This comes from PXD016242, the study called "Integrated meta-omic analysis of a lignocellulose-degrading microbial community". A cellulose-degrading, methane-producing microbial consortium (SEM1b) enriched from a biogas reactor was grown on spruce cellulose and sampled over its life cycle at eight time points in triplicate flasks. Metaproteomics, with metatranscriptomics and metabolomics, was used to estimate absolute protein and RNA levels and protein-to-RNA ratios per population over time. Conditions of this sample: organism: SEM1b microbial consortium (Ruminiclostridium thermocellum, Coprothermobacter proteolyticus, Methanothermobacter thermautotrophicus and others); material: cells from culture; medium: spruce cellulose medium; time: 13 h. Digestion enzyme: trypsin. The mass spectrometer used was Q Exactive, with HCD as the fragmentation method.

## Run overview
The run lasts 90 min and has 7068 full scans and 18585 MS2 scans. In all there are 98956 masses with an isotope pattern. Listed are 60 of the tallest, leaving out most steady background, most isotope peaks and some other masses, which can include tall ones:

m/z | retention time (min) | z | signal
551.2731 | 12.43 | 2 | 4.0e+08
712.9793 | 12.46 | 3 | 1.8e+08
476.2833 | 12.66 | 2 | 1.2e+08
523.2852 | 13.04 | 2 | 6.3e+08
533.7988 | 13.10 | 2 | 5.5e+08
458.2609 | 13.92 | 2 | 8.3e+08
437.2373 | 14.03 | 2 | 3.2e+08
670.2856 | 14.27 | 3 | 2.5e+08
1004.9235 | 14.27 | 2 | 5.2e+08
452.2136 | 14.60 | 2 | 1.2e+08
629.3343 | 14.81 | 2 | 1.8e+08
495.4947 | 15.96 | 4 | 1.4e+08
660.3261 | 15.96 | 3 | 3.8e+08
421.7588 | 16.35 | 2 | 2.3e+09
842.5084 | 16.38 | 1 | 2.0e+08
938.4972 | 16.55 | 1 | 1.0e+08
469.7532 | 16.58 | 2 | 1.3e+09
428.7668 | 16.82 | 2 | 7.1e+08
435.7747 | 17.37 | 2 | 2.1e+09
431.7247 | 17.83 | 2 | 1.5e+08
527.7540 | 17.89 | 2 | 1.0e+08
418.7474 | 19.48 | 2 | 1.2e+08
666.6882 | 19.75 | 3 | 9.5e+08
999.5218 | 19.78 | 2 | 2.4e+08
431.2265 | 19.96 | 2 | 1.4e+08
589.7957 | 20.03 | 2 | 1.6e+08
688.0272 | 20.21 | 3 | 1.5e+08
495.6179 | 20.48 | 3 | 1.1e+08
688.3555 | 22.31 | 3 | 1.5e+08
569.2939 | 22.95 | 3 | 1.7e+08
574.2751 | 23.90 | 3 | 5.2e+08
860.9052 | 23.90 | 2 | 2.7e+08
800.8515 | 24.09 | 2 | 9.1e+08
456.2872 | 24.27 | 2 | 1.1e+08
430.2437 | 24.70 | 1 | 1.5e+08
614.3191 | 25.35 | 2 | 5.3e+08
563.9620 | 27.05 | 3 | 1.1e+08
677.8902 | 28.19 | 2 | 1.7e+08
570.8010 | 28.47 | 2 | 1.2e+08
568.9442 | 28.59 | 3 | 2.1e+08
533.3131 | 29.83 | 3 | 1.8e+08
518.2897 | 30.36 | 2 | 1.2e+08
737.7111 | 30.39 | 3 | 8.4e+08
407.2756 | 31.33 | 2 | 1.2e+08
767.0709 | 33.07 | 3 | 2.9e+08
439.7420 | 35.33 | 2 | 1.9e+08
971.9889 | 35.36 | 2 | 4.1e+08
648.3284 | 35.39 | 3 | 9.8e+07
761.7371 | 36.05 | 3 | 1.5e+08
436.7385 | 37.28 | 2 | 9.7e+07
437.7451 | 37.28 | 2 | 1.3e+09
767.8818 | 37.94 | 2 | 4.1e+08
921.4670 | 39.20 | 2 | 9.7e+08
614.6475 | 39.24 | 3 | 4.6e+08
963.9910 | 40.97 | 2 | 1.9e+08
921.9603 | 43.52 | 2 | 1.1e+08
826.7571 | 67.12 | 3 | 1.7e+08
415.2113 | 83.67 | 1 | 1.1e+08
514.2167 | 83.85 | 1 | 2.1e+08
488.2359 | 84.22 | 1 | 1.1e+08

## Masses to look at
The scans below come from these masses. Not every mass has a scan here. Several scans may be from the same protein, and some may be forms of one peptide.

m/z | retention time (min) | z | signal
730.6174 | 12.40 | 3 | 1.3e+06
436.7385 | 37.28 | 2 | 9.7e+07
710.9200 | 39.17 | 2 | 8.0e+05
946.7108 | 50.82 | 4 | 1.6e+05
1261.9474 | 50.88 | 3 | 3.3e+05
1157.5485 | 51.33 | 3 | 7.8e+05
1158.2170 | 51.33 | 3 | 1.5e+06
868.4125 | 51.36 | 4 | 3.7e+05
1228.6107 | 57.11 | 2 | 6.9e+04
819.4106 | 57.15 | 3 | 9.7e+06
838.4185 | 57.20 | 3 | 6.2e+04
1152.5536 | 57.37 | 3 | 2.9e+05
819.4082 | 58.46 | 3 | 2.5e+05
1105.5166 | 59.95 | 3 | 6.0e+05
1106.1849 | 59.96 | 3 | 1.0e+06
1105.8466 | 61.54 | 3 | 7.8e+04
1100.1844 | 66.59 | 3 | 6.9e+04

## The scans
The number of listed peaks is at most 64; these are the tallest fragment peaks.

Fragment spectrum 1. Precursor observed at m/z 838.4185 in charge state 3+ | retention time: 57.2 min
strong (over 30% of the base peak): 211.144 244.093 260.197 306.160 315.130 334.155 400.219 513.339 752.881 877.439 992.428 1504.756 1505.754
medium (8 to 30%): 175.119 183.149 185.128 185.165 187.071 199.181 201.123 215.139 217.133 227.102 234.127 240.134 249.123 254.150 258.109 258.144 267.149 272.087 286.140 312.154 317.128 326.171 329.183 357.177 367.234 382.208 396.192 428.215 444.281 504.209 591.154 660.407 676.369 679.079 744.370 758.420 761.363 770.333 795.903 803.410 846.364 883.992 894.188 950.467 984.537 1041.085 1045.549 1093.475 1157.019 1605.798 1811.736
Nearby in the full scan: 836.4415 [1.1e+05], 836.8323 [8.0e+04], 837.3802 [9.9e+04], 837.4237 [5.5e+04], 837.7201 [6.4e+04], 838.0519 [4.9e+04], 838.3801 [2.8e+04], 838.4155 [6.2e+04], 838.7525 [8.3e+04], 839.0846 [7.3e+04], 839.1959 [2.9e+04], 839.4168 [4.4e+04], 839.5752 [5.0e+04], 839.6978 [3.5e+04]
Leading candidate: AADGIWFFTPEYNH[Carbamidomethyl]FFPGVLK
Estimated probability: 0.70
Explained peaks:
315.130  b4+
400.219  a5+
752.881  y12++
513.339  y5+
1505.754  y12+ 13C
260.197  y2+
1504.756  y12+
244.093  int ADG
660.407  y6+
286.140  int DGI
1605.798  y13+
254.150  int PGV
258.109  b3+
984.537  y8-NH3+
950.467  y15++
803.410  y13++
428.215  b5+
744.370  y12-NH3++
367.234  int PGVL
357.177  int ADGI
504.209  int PEYN
396.192  int FFT
761.363  b7+

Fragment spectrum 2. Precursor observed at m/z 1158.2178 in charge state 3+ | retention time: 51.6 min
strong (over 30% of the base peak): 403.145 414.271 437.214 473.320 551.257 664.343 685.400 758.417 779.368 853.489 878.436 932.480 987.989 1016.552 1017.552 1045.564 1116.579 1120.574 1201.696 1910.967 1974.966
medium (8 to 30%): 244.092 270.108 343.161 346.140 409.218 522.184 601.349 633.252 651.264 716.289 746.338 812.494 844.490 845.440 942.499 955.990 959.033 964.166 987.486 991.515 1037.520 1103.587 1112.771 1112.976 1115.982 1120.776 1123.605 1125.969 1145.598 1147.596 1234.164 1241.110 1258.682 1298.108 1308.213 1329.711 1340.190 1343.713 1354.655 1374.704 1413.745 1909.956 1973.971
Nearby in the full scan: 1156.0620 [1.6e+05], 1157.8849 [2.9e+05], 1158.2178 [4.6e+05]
Leading candidate: DTADFTLLDYQDVPLM[Oxidation]N[Deamidated]EDIEYPAPDAVKR as its M+1 isotope
Estimated probability: 0.85
Explained peaks:
853.489  y8+
1974.966  y17+
1910.967  y17-CH4SO+
987.989  y17++
1017.552  y9+ 13C
403.145  b4+
1016.552  y9+
685.400  y6+
473.320  y4+
1145.598  y10+
270.108  b3-H2O+
1258.682  y11+
1037.520  y18++
1298.108  y22++
1354.655  y23++
651.264  b6+
522.184  int DYQD
633.252  b6-H2O+
343.161  int QDV
746.338  b7-H2O+

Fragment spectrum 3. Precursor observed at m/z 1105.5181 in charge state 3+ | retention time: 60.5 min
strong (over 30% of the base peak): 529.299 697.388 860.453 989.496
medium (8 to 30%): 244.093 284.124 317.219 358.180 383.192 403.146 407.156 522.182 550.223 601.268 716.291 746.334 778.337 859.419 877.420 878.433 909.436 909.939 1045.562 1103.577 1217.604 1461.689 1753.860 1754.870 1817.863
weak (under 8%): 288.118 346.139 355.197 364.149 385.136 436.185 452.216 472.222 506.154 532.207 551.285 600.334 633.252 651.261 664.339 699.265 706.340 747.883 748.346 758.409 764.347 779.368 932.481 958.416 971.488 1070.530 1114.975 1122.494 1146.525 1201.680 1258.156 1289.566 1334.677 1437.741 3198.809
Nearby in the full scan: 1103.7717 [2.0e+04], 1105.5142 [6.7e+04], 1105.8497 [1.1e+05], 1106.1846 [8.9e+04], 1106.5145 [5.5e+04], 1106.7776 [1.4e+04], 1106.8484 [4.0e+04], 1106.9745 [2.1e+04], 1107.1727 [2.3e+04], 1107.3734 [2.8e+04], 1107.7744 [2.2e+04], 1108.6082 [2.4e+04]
Leading candidate: DTADFTLLDYQDVPLM[Oxidation]NEDIEYPAPDAVK
Estimated probability: 0.99
Explained peaks:
697.388  y7+
529.299  y5+
860.453  y8+
989.496  y9+
909.939  y16++ 13C
716.291  int PLM[Oxidation]NED
601.268  int PLM[Oxidation]NE
358.180  int PLM[Oxidation]
284.124  int APD
746.334  b7-H2O+
1217.604  y11+
1817.863  y16+
244.093  int QD
403.146  b4+
909.436  y16++
1754.870  y16-CH4SO+ 13C
383.192  int PDAV
407.156  int DYQ
317.219  y3+
1753.860  y16-CH4SO+
522.182  int DYQD
859.419  b8-H2O+
472.222  int PLM[Oxidation]N
288.118  b3+
764.347  b7+
651.261  b6+
633.252  b6-H2O+
551.285  int PAPDAV
452.216  int PAPDA
532.207  b5-H2O+
600.334  y6+
971.488  y9-H2O+
506.154  int M[Oxidation]NED
346.139  int DFT-H2O
385.136  b4-H2O+
364.149  int DFT

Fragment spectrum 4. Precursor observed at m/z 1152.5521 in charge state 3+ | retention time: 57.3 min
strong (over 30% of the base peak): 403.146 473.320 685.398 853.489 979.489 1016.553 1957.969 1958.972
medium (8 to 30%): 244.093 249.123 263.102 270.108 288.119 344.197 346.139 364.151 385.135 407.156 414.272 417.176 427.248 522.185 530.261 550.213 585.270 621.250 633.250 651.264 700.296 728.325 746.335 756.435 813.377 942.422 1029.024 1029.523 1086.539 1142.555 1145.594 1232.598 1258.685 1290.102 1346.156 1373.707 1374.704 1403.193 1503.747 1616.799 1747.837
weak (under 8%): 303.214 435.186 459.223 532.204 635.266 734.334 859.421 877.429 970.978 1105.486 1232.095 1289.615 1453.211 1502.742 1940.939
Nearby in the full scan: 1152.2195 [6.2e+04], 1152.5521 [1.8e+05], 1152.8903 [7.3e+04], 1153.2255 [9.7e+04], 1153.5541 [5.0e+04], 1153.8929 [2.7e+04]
Leading candidate: DTADFTLLDYQDVPLMNEDIEYPAPDAVKR as its M+1 isotope
Estimated probability: 0.98
Explained peaks:
853.489  y8+
1958.972  y17+ 13C
1957.969  y17+
979.489  y17++
473.320  y4+
1016.553  y9+
685.398  y6+
403.146  b4+
633.250  b6-H2O+
522.185  int DYQD
407.156  int DYQ
1145.594  y10+
270.108  b3-H2O+
1616.799  y14+
1029.523  y18++ 13C
244.093  int QD
1232.598  y21++ 13C
288.119  b3+
700.296  int PLMNED
1258.685  y11+
346.139  int DFT-H2O
651.264  b6+
746.335  b7-H2O+
364.151  int DFT
385.135  b4-H2O+
550.213  b5+
1346.156  y23++
1747.837  y15+
1029.024  y18++
756.435  y7+
1374.704  y12+ 13C
1503.747  y13+ 13C
1086.539  y19++
1373.707  y12+
585.270  int PLMNE
249.123  int FT
427.248  y8++
263.102  int DF
303.214  y2+
877.429  b8+
1502.742  y13+
435.186  int TADF
1232.095  y21++
1453.211  y25++
1940.939  y17-NH3+
532.204  b5-H2O+
970.978  y17-NH3++
859.421  b8-H2O+
1289.615  y22++

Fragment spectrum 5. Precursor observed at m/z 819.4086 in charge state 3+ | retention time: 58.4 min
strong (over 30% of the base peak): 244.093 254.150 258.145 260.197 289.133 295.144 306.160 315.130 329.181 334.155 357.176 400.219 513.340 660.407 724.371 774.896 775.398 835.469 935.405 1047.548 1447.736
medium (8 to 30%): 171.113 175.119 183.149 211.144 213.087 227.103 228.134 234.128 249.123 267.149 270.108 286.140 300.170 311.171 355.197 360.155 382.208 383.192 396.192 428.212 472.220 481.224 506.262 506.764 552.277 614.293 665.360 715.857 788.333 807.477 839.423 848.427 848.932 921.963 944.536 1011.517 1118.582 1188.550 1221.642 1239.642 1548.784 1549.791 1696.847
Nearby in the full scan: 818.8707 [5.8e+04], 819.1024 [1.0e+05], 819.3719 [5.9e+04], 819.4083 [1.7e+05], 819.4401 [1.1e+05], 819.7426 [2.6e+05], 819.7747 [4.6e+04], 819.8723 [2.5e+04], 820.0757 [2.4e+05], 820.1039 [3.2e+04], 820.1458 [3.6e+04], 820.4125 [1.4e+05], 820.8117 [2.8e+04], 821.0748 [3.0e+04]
Leading candidate: AADGIWFFTPEYNHFFPGVLK
Estimated probability: 0.99
Explained peaks:
513.340  y5+
724.371  y12++
1447.736  y12+
400.219  a5+
260.197  y2+
775.398  y13++ 13C
315.130  b4+
774.896  y13++
254.150  int PGV
660.407  y6+
244.093  int ADG
357.176  int ADGI
807.477  y7+
286.140  int DGI
848.932  y14++ 13C
788.333  int PEYNHF
428.212  b5+
944.536  y8+
1549.791  y13+ 13C
839.423  y14-H2O++
472.220  int DGIW
481.224  int WFF
1221.642  y10+
614.293  b6+
1548.784  y13+
921.963  y15++
848.427  y14++
396.192  int FFT
715.857  y12-NH3++

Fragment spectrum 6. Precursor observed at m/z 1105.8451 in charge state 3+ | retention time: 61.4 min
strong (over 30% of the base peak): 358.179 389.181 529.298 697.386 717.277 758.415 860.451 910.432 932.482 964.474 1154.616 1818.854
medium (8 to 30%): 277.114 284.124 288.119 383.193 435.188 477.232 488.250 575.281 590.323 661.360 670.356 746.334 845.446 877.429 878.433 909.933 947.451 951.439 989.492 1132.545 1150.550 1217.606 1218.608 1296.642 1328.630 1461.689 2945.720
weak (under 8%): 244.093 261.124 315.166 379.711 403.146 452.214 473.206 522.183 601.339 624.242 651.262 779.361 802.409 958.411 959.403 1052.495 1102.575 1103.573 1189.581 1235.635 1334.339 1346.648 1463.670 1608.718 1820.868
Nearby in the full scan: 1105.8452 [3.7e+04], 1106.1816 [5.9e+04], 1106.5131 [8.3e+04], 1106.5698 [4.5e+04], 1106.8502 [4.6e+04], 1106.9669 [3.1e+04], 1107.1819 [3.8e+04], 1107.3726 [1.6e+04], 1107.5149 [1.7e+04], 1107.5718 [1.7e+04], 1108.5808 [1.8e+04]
Against scan 3, this peptide measures about 0.98 Da heavier. The peaks in common include that scan's b3+, b4+, b6+, y5+, y7+, y8+, y9+ and y11+. Shifted by that mass, divided by the ion's charge: that scan's y16+ to 1818.854, y16++ to 909.933.
Leading candidate: DTADFTLLDYQDVPLM[Oxidation]N[Deamidated]EDIEYPAPDAVK
Estimated probability: 0.98
Explained peaks:
697.386  y7+
529.298  y5+
860.451  y8+
910.432  y16++ 13C
717.277  int PLM[Oxidation]N[Deamidated]ED
1818.854  y16+
358.179  int PLM[Oxidation]
989.492  y9+
746.334  b7-H2O+
909.933  y16++
383.193  int PDAV
284.124  int APD
1217.606  y11+
1328.630  y12-H2O+
477.232  int DFTL
877.429  b8+
1461.689  y13+
435.188  int TADF
288.119  b3+
452.214  int PAPDA
522.183  int DYQD
651.262  b6+
403.146  b4+
473.206  int PLM[Oxidation]N[Deamidated]
1346.648  y12+
1103.573  y10+ 13C
1608.718  y14+
1102.575  y10+

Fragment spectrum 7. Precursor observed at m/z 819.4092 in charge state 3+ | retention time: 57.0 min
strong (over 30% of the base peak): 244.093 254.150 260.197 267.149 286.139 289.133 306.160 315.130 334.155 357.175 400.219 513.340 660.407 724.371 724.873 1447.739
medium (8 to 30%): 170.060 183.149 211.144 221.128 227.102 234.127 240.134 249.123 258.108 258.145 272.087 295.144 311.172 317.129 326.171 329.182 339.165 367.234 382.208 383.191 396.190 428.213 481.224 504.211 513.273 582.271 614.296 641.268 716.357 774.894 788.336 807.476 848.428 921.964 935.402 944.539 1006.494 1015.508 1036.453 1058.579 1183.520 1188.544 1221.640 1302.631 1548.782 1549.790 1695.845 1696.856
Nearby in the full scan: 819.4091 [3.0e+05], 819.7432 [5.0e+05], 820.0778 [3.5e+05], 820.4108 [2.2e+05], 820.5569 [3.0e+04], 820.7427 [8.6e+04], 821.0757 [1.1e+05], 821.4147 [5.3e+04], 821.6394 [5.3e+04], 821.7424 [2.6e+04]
The same precursor as scan 5. The peaks in common include scan 5's y8+, y10+, y12+, y12++, y13+, y13++, y14++ and y15++.
Leading candidate: AADGIWFFTPEYNHFFPGVLK
Estimated probability: 0.99
Explained peaks:
724.873  y12++ 13C
315.130  b4+
400.219  a5+
1447.739  y12+
724.371  y12++
513.340  y5+
260.197  y2+
660.407  y6+
286.139  int DGI
244.093  int ADG
254.150  int PGV
357.175  int ADGI
258.108  b3+
807.476  y7+
774.894  y13++
428.213  b5+
1549.790  y13+ 13C
788.336  int PEYNHF
481.224  int WFF
1696.856  y14+ 13C
921.964  y15++
1548.782  y13+
848.428  y14++
1058.579  y9+
641.268  int PEYNH
944.539  y8+
1221.640  y10+
1695.845  y14+
614.296  b6+
367.234  int PGVL
504.211  int PEYN
396.190  int FFT
1006.494  y16-NH3++
582.271  int WFFT

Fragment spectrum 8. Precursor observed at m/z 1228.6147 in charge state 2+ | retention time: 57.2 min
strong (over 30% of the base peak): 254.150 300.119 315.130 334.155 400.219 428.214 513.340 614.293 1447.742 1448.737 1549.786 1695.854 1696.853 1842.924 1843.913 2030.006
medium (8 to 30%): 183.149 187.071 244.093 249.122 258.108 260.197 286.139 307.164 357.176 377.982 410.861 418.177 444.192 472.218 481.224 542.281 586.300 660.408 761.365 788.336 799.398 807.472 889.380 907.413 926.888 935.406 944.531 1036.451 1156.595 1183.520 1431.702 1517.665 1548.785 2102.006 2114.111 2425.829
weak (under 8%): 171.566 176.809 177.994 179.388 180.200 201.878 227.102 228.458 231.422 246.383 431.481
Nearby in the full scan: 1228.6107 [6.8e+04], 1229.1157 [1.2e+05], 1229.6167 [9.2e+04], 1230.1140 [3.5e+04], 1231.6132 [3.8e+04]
The same neutral mass as scan 7, in a different charge state and at about the same time. Shared peaks include that scan's y2+, y5+, y6+, y7+, y8+, y12+, y13+ and y14+.
Leading candidate: AADGIWFFTPEYNHFFPGVLK
Estimated probability: 0.99
Explained peaks:
1448.737  y12+ 13C
513.340  y5+
315.130  b4+
1447.742  y12+
1696.853  y14+ 13C
400.219  a5+
1843.913  y15+ 13C
614.293  b6+
1695.854  y14+
254.150  int PGV
428.214  b5+
1842.924  y15+
1548.785  y13+
357.176  int ADGI
761.365  b7+
660.408  y6+
788.336  int PEYNHF
944.531  y8+
244.093  int ADG
586.300  a6+
472.218  int DGIW
286.139  int DGI
258.108  b3+
807.472  y7+
481.224  int WFF
260.197  y2+

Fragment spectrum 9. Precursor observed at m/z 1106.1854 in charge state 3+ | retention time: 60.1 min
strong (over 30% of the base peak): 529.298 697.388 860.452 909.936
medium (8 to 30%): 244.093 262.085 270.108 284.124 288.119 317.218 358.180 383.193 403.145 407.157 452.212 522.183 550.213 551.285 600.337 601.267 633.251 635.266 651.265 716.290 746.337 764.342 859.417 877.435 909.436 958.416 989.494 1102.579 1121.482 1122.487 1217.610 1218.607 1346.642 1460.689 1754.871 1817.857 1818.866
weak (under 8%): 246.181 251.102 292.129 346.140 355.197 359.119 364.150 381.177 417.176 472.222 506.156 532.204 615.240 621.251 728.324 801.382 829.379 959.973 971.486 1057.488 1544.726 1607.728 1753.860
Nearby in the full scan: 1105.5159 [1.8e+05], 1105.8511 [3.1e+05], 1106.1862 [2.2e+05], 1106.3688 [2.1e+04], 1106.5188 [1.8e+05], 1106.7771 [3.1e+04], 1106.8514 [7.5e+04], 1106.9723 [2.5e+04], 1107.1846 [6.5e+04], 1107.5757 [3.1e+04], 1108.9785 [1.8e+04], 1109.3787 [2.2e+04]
Leading candidate: DTADFTLLDYQDVPLM[Oxidation]NEDIEYPAPDAVK as its M+2 isotope
Estimated probability: 0.98
Explained peaks:
697.388  y7+
529.298  y5+
860.452  y8+
909.936  y16++ 13C
1818.866  y16+ 13C
989.494  y9+
716.290  int PLM[Oxidation]NED
358.180  int PLM[Oxidation]
284.124  int APD
383.193  int PDAV
746.337  b7-H2O+
1218.607  y11+ 13C
909.436  y16++
601.267  int PLM[Oxidation]NE
877.435  b8+
403.145  b4+
1217.610  y11+
1817.857  y16+
1460.689  y13+
1754.871  y16-CH4SO+ 13C
407.157  int DYQ
522.183  int DYQD
651.265  b6+
244.093  int QD
1102.579  y10+
551.285  int PAPDAV
317.218  y3+
452.212  int PAPDA
633.251  b6-H2O+
288.119  b3+
550.213  b5+
859.417  b8-H2O+
600.337  y6+
270.108  b3-H2O+
262.085  int M[Oxidation]N
764.342  b7+
1346.642  y12+
1753.860  y16-CH4SO+
472.222  int PLM[Oxidation]N
346.140  int DFT-H2O
381.177  int PAPD
359.119  int NED
532.204  b5-H2O+
292.129  int YQ
364.150  int DFT
506.156  int M[Oxidation]NED
1607.728  y14+
971.486  y9-H2O+
246.181  y2+

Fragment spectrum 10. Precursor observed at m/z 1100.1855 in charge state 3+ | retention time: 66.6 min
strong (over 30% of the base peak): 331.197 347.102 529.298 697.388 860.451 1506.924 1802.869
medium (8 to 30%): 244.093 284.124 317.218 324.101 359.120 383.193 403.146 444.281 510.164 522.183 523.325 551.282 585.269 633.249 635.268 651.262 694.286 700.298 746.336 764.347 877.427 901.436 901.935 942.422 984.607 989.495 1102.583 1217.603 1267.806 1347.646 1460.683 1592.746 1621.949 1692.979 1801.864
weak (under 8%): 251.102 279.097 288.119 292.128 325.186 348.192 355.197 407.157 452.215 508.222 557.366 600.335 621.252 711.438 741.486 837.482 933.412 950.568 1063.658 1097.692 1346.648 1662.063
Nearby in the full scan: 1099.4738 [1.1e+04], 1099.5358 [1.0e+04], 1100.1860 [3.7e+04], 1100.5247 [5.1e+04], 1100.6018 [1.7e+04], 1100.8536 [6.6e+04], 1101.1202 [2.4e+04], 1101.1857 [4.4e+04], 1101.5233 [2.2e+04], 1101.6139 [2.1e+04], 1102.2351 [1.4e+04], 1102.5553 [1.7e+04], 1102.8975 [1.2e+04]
Against scan 3, the neutral mass is about 16.00 Da lighter. Recurring here: that scan's b7+, y3+, y5+, y6+, y7+, y8+, y9+ and y11+. Shifted by that mass, divided by the ion's charge: that scan's y16+ to 1801.864, y16++ to 901.436.
Leading candidate: DTADFTLLDYQDVPLMNEDIEYPAPDAVK
Estimated probability: 0.99
Explained peaks:
697.388  y7+
529.298  y5+
860.451  y8+
1802.869  y16+ 13C
989.495  y9+
700.298  int PLMNED
284.124  int APD
746.336  b7-H2O+
901.935  y16++ 13C
1102.583  y10+
1801.864  y16+
244.093  int QD
1217.603  y11+
764.347  b7+
585.269  int PLMNE
403.146  b4+
551.282  int PAPDAV
317.218  y3+
522.183  int DYQD
1460.683  y13+
633.249  b6-H2O+
383.193  int PDAV
651.262  b6+
901.436  y16++
877.427  b8+
359.120  int NED
407.157  int DYQ
288.119  b3+
292.128  int YQ
251.102  int DY-CO
600.335  y6+
452.215  int PAPDA
279.097  int DY
1346.648  y12+
Further peaks fit a co-eluting peptide: ALYC[Carbamidomethyl]ADPAAGLITAAALILPSK, charge 2, m/z 1100.61; its peaks: y3+ 331.197, b3+ 348.192, y4+ 444.281, b4+ 508.222, y5+ 557.366, b6+ 694.286, y7+ 741.486, b9+ 933.412, y10+ 984.607, y11+ 1097.692, y13+ 1267.806, y16+ 1506.924, y17+ 1621.949, y18+ 1692.979

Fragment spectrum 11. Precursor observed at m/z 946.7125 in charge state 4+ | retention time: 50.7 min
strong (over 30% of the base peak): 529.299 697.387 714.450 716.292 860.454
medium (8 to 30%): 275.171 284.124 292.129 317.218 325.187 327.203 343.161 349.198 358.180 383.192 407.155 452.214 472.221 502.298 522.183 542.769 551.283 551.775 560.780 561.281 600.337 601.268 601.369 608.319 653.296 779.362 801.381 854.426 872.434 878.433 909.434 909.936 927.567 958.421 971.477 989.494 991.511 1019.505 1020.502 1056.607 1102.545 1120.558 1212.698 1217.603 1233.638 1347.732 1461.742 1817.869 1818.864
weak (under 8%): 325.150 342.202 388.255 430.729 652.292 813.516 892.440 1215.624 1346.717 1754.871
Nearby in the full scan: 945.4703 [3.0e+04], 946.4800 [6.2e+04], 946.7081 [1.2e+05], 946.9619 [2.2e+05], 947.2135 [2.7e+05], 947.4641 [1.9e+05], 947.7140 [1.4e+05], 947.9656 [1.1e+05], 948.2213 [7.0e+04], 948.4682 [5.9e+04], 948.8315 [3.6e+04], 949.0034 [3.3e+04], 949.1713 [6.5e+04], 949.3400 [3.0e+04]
Compared with scan 3, the neutral mass is about 469.29 Da heavier. Shared peaks include that scan's y5+, y6+, y7+, y8+, y9+, y11+, y16+ and y16++. Shifted by that mass: that scan's b4+ to 872.434 (b8+ here), b6+ to 1120.558 (b10+ here), b7+ to 1233.638 (b11+ here).
Leading candidate: EIVKDTADFTLLDYQDVPLM[Oxidation]NEDIEYPAPDAVK
Estimated probability: 0.90
Explained peaks:
697.387  y7+
529.299  y5+
860.454  y8+
716.292  int PLM[Oxidation]NED
989.494  y9+
1102.545  b10-H2O+
551.775  b10-H2O++
522.183  int DYQD
909.936  y16++ 13C
1120.558  b10+
601.268  int PLM[Oxidation]NE
1217.603  y11+
284.124  int APD
991.511  a9+
872.434  b8+
349.198  y7++
407.155  int DYQ
358.180  int PLM[Oxidation]
1818.864  y16+ 13C
909.434  y16++
1461.742  b13+
1233.638  b11+
600.337  y6+
608.319  b11-H2O++
317.218  y3+
561.281  b10++ 13C
560.780  b10++
1817.869  y16+
1020.502  b9+ 13C
971.477  y9-H2O+
292.129  int YQ
383.192  int PDAV
452.214  int PAPDA
472.221  int PLM[Oxidation]N
343.161  int QDV
854.426  b8-H2O+
1019.505  b9+
551.283  int PAPDAV
342.202  b3+
1215.624  b11-H2O+
1346.717  b12+
430.729  y8++

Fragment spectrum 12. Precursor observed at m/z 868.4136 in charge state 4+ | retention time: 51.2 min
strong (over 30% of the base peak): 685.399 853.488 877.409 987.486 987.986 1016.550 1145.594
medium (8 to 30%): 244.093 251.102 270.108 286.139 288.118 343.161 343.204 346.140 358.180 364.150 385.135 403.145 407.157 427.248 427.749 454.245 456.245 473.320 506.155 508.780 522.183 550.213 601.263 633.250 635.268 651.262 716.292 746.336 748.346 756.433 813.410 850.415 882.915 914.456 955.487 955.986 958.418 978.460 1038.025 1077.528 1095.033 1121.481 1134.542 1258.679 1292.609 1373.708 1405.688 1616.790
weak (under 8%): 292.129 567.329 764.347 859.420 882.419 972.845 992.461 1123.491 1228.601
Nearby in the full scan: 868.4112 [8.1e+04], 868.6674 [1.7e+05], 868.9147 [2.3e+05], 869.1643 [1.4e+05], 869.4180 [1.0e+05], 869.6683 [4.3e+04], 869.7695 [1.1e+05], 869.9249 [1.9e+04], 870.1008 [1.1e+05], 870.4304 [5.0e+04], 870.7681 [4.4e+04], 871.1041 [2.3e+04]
Relative to scan 3, this peptide measures about 156.09 Da heavier. Recurring here: scan 3's b3+, b4+, b6+ and b7+. Moved by the same mass: that scan's y3+ to 473.320 (y4+ here), y5+ to 685.399 (y6+ here), y6+ to 756.433 (y7+ here), y7+ to 853.488 (y8+ here), y8+ to 1016.550 (y9+ here).
Leading candidate: DTADFTLLDYQDVPLM[Oxidation]NEDIEYPAPDAVKR
Estimated probability: 0.99
Explained peaks:
853.488  y8+
987.986  y17++ 13C
987.486  y17++
1016.550  y9+
1145.594  y10+
685.399  y6+
955.986  y17-CH4SO++ 13C
286.139  int DAV
746.336  b7-H2O+
473.320  y4+
244.093  int QD
716.292  int PLM[Oxidation]NED
407.157  int DYQ
403.145  b4+
270.108  b3-H2O+
1258.679  y11+
955.487  y17-CH4SO++
343.204  y6++
522.183  int DYQD
1373.708  y12+
651.262  b6+
756.433  y7+
288.118  b3+
358.180  int PLM[Oxidation]
633.250  b6-H2O+
550.213  b5+
427.248  y8++
508.780  y9++
882.915  y15++ 13C
850.415  y15-CH4SO++
343.161  int QDV
601.263  int PLM[Oxidation]NE
506.155  int M[Oxidation]NED
346.140  int DFT-H2O
385.135  b4-H2O+
1616.790  y14+
364.150  int DFT
882.419  y15++
992.461  b9+
859.420  b8-H2O+
292.129  int YQ
764.347  b7+

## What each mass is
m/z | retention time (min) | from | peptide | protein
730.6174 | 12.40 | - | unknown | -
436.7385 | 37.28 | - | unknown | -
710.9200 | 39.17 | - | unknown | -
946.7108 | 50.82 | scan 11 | EIVKDTADFTLLDYQDVPLM[Oxidation]NEDIEYPAPDAVK | NADPH-dependent FMN reductase (A3DFH3)
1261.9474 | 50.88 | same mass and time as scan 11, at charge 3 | EIVKDTADFTLLDYQDVPLM[Oxidation]NEDIEYPAPDAVK | NADPH-dependent FMN reductase (A3DFH3)
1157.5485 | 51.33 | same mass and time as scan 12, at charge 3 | DTADFTLLDYQDVPLM[Oxidation]NEDIEYPAPDAVKR | NADPH-dependent FMN reductase (A3DFH3)
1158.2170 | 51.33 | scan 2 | DTADFTLLDYQDVPLM[Oxidation]N[Deamidated]EDIEYPAPDAVKR as its M+1 isotope | NADPH-dependent FMN reductase (A3DFH3)
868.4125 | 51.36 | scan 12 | DTADFTLLDYQDVPLM[Oxidation]NEDIEYPAPDAVKR | NADPH-dependent FMN reductase (A3DFH3)
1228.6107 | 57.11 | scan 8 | AADGIWFFTPEYNHFFPGVLK | NADPH-dependent FMN reductase (A3DFH3)
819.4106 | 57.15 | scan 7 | AADGIWFFTPEYNHFFPGVLK | NADPH-dependent FMN reductase (A3DFH3)
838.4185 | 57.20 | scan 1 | AADGIWFFTPEYNH[Carbamidomethyl]FFPGVLK (uncertain) | NADPH-dependent FMN reductase (A3DFH3), if the peptide is right
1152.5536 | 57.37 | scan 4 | DTADFTLLDYQDVPLMNEDIEYPAPDAVKR as its M+1 isotope | NADPH-dependent FMN reductase (A3DFH3)
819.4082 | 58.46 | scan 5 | AADGIWFFTPEYNHFFPGVLK | NADPH-dependent FMN reductase (A3DFH3)
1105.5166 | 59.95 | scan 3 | DTADFTLLDYQDVPLM[Oxidation]NEDIEYPAPDAVK | NADPH-dependent FMN reductase (A3DFH3)
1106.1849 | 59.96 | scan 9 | DTADFTLLDYQDVPLM[Oxidation]NEDIEYPAPDAVK as its M+2 isotope | NADPH-dependent FMN reductase (A3DFH3)
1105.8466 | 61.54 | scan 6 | DTADFTLLDYQDVPLM[Oxidation]N[Deamidated]EDIEYPAPDAVK | NADPH-dependent FMN reductase (A3DFH3)
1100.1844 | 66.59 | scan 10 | DTADFTLLDYQDVPLMNEDIEYPAPDAVK | NADPH-dependent FMN reductase (A3DFH3)

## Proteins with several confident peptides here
- Scans 2, 3, 4, 5, 6, 7, 8, 9, 10, 11 and 12: 4 peptides of NADPH-dependent FMN reductase (Cthe_1473, A3DFH3, Acetivibrio thermocellus). These scans cover residues 28-61 and 68-88 of its 187 residues. Scan 1 may belong here too.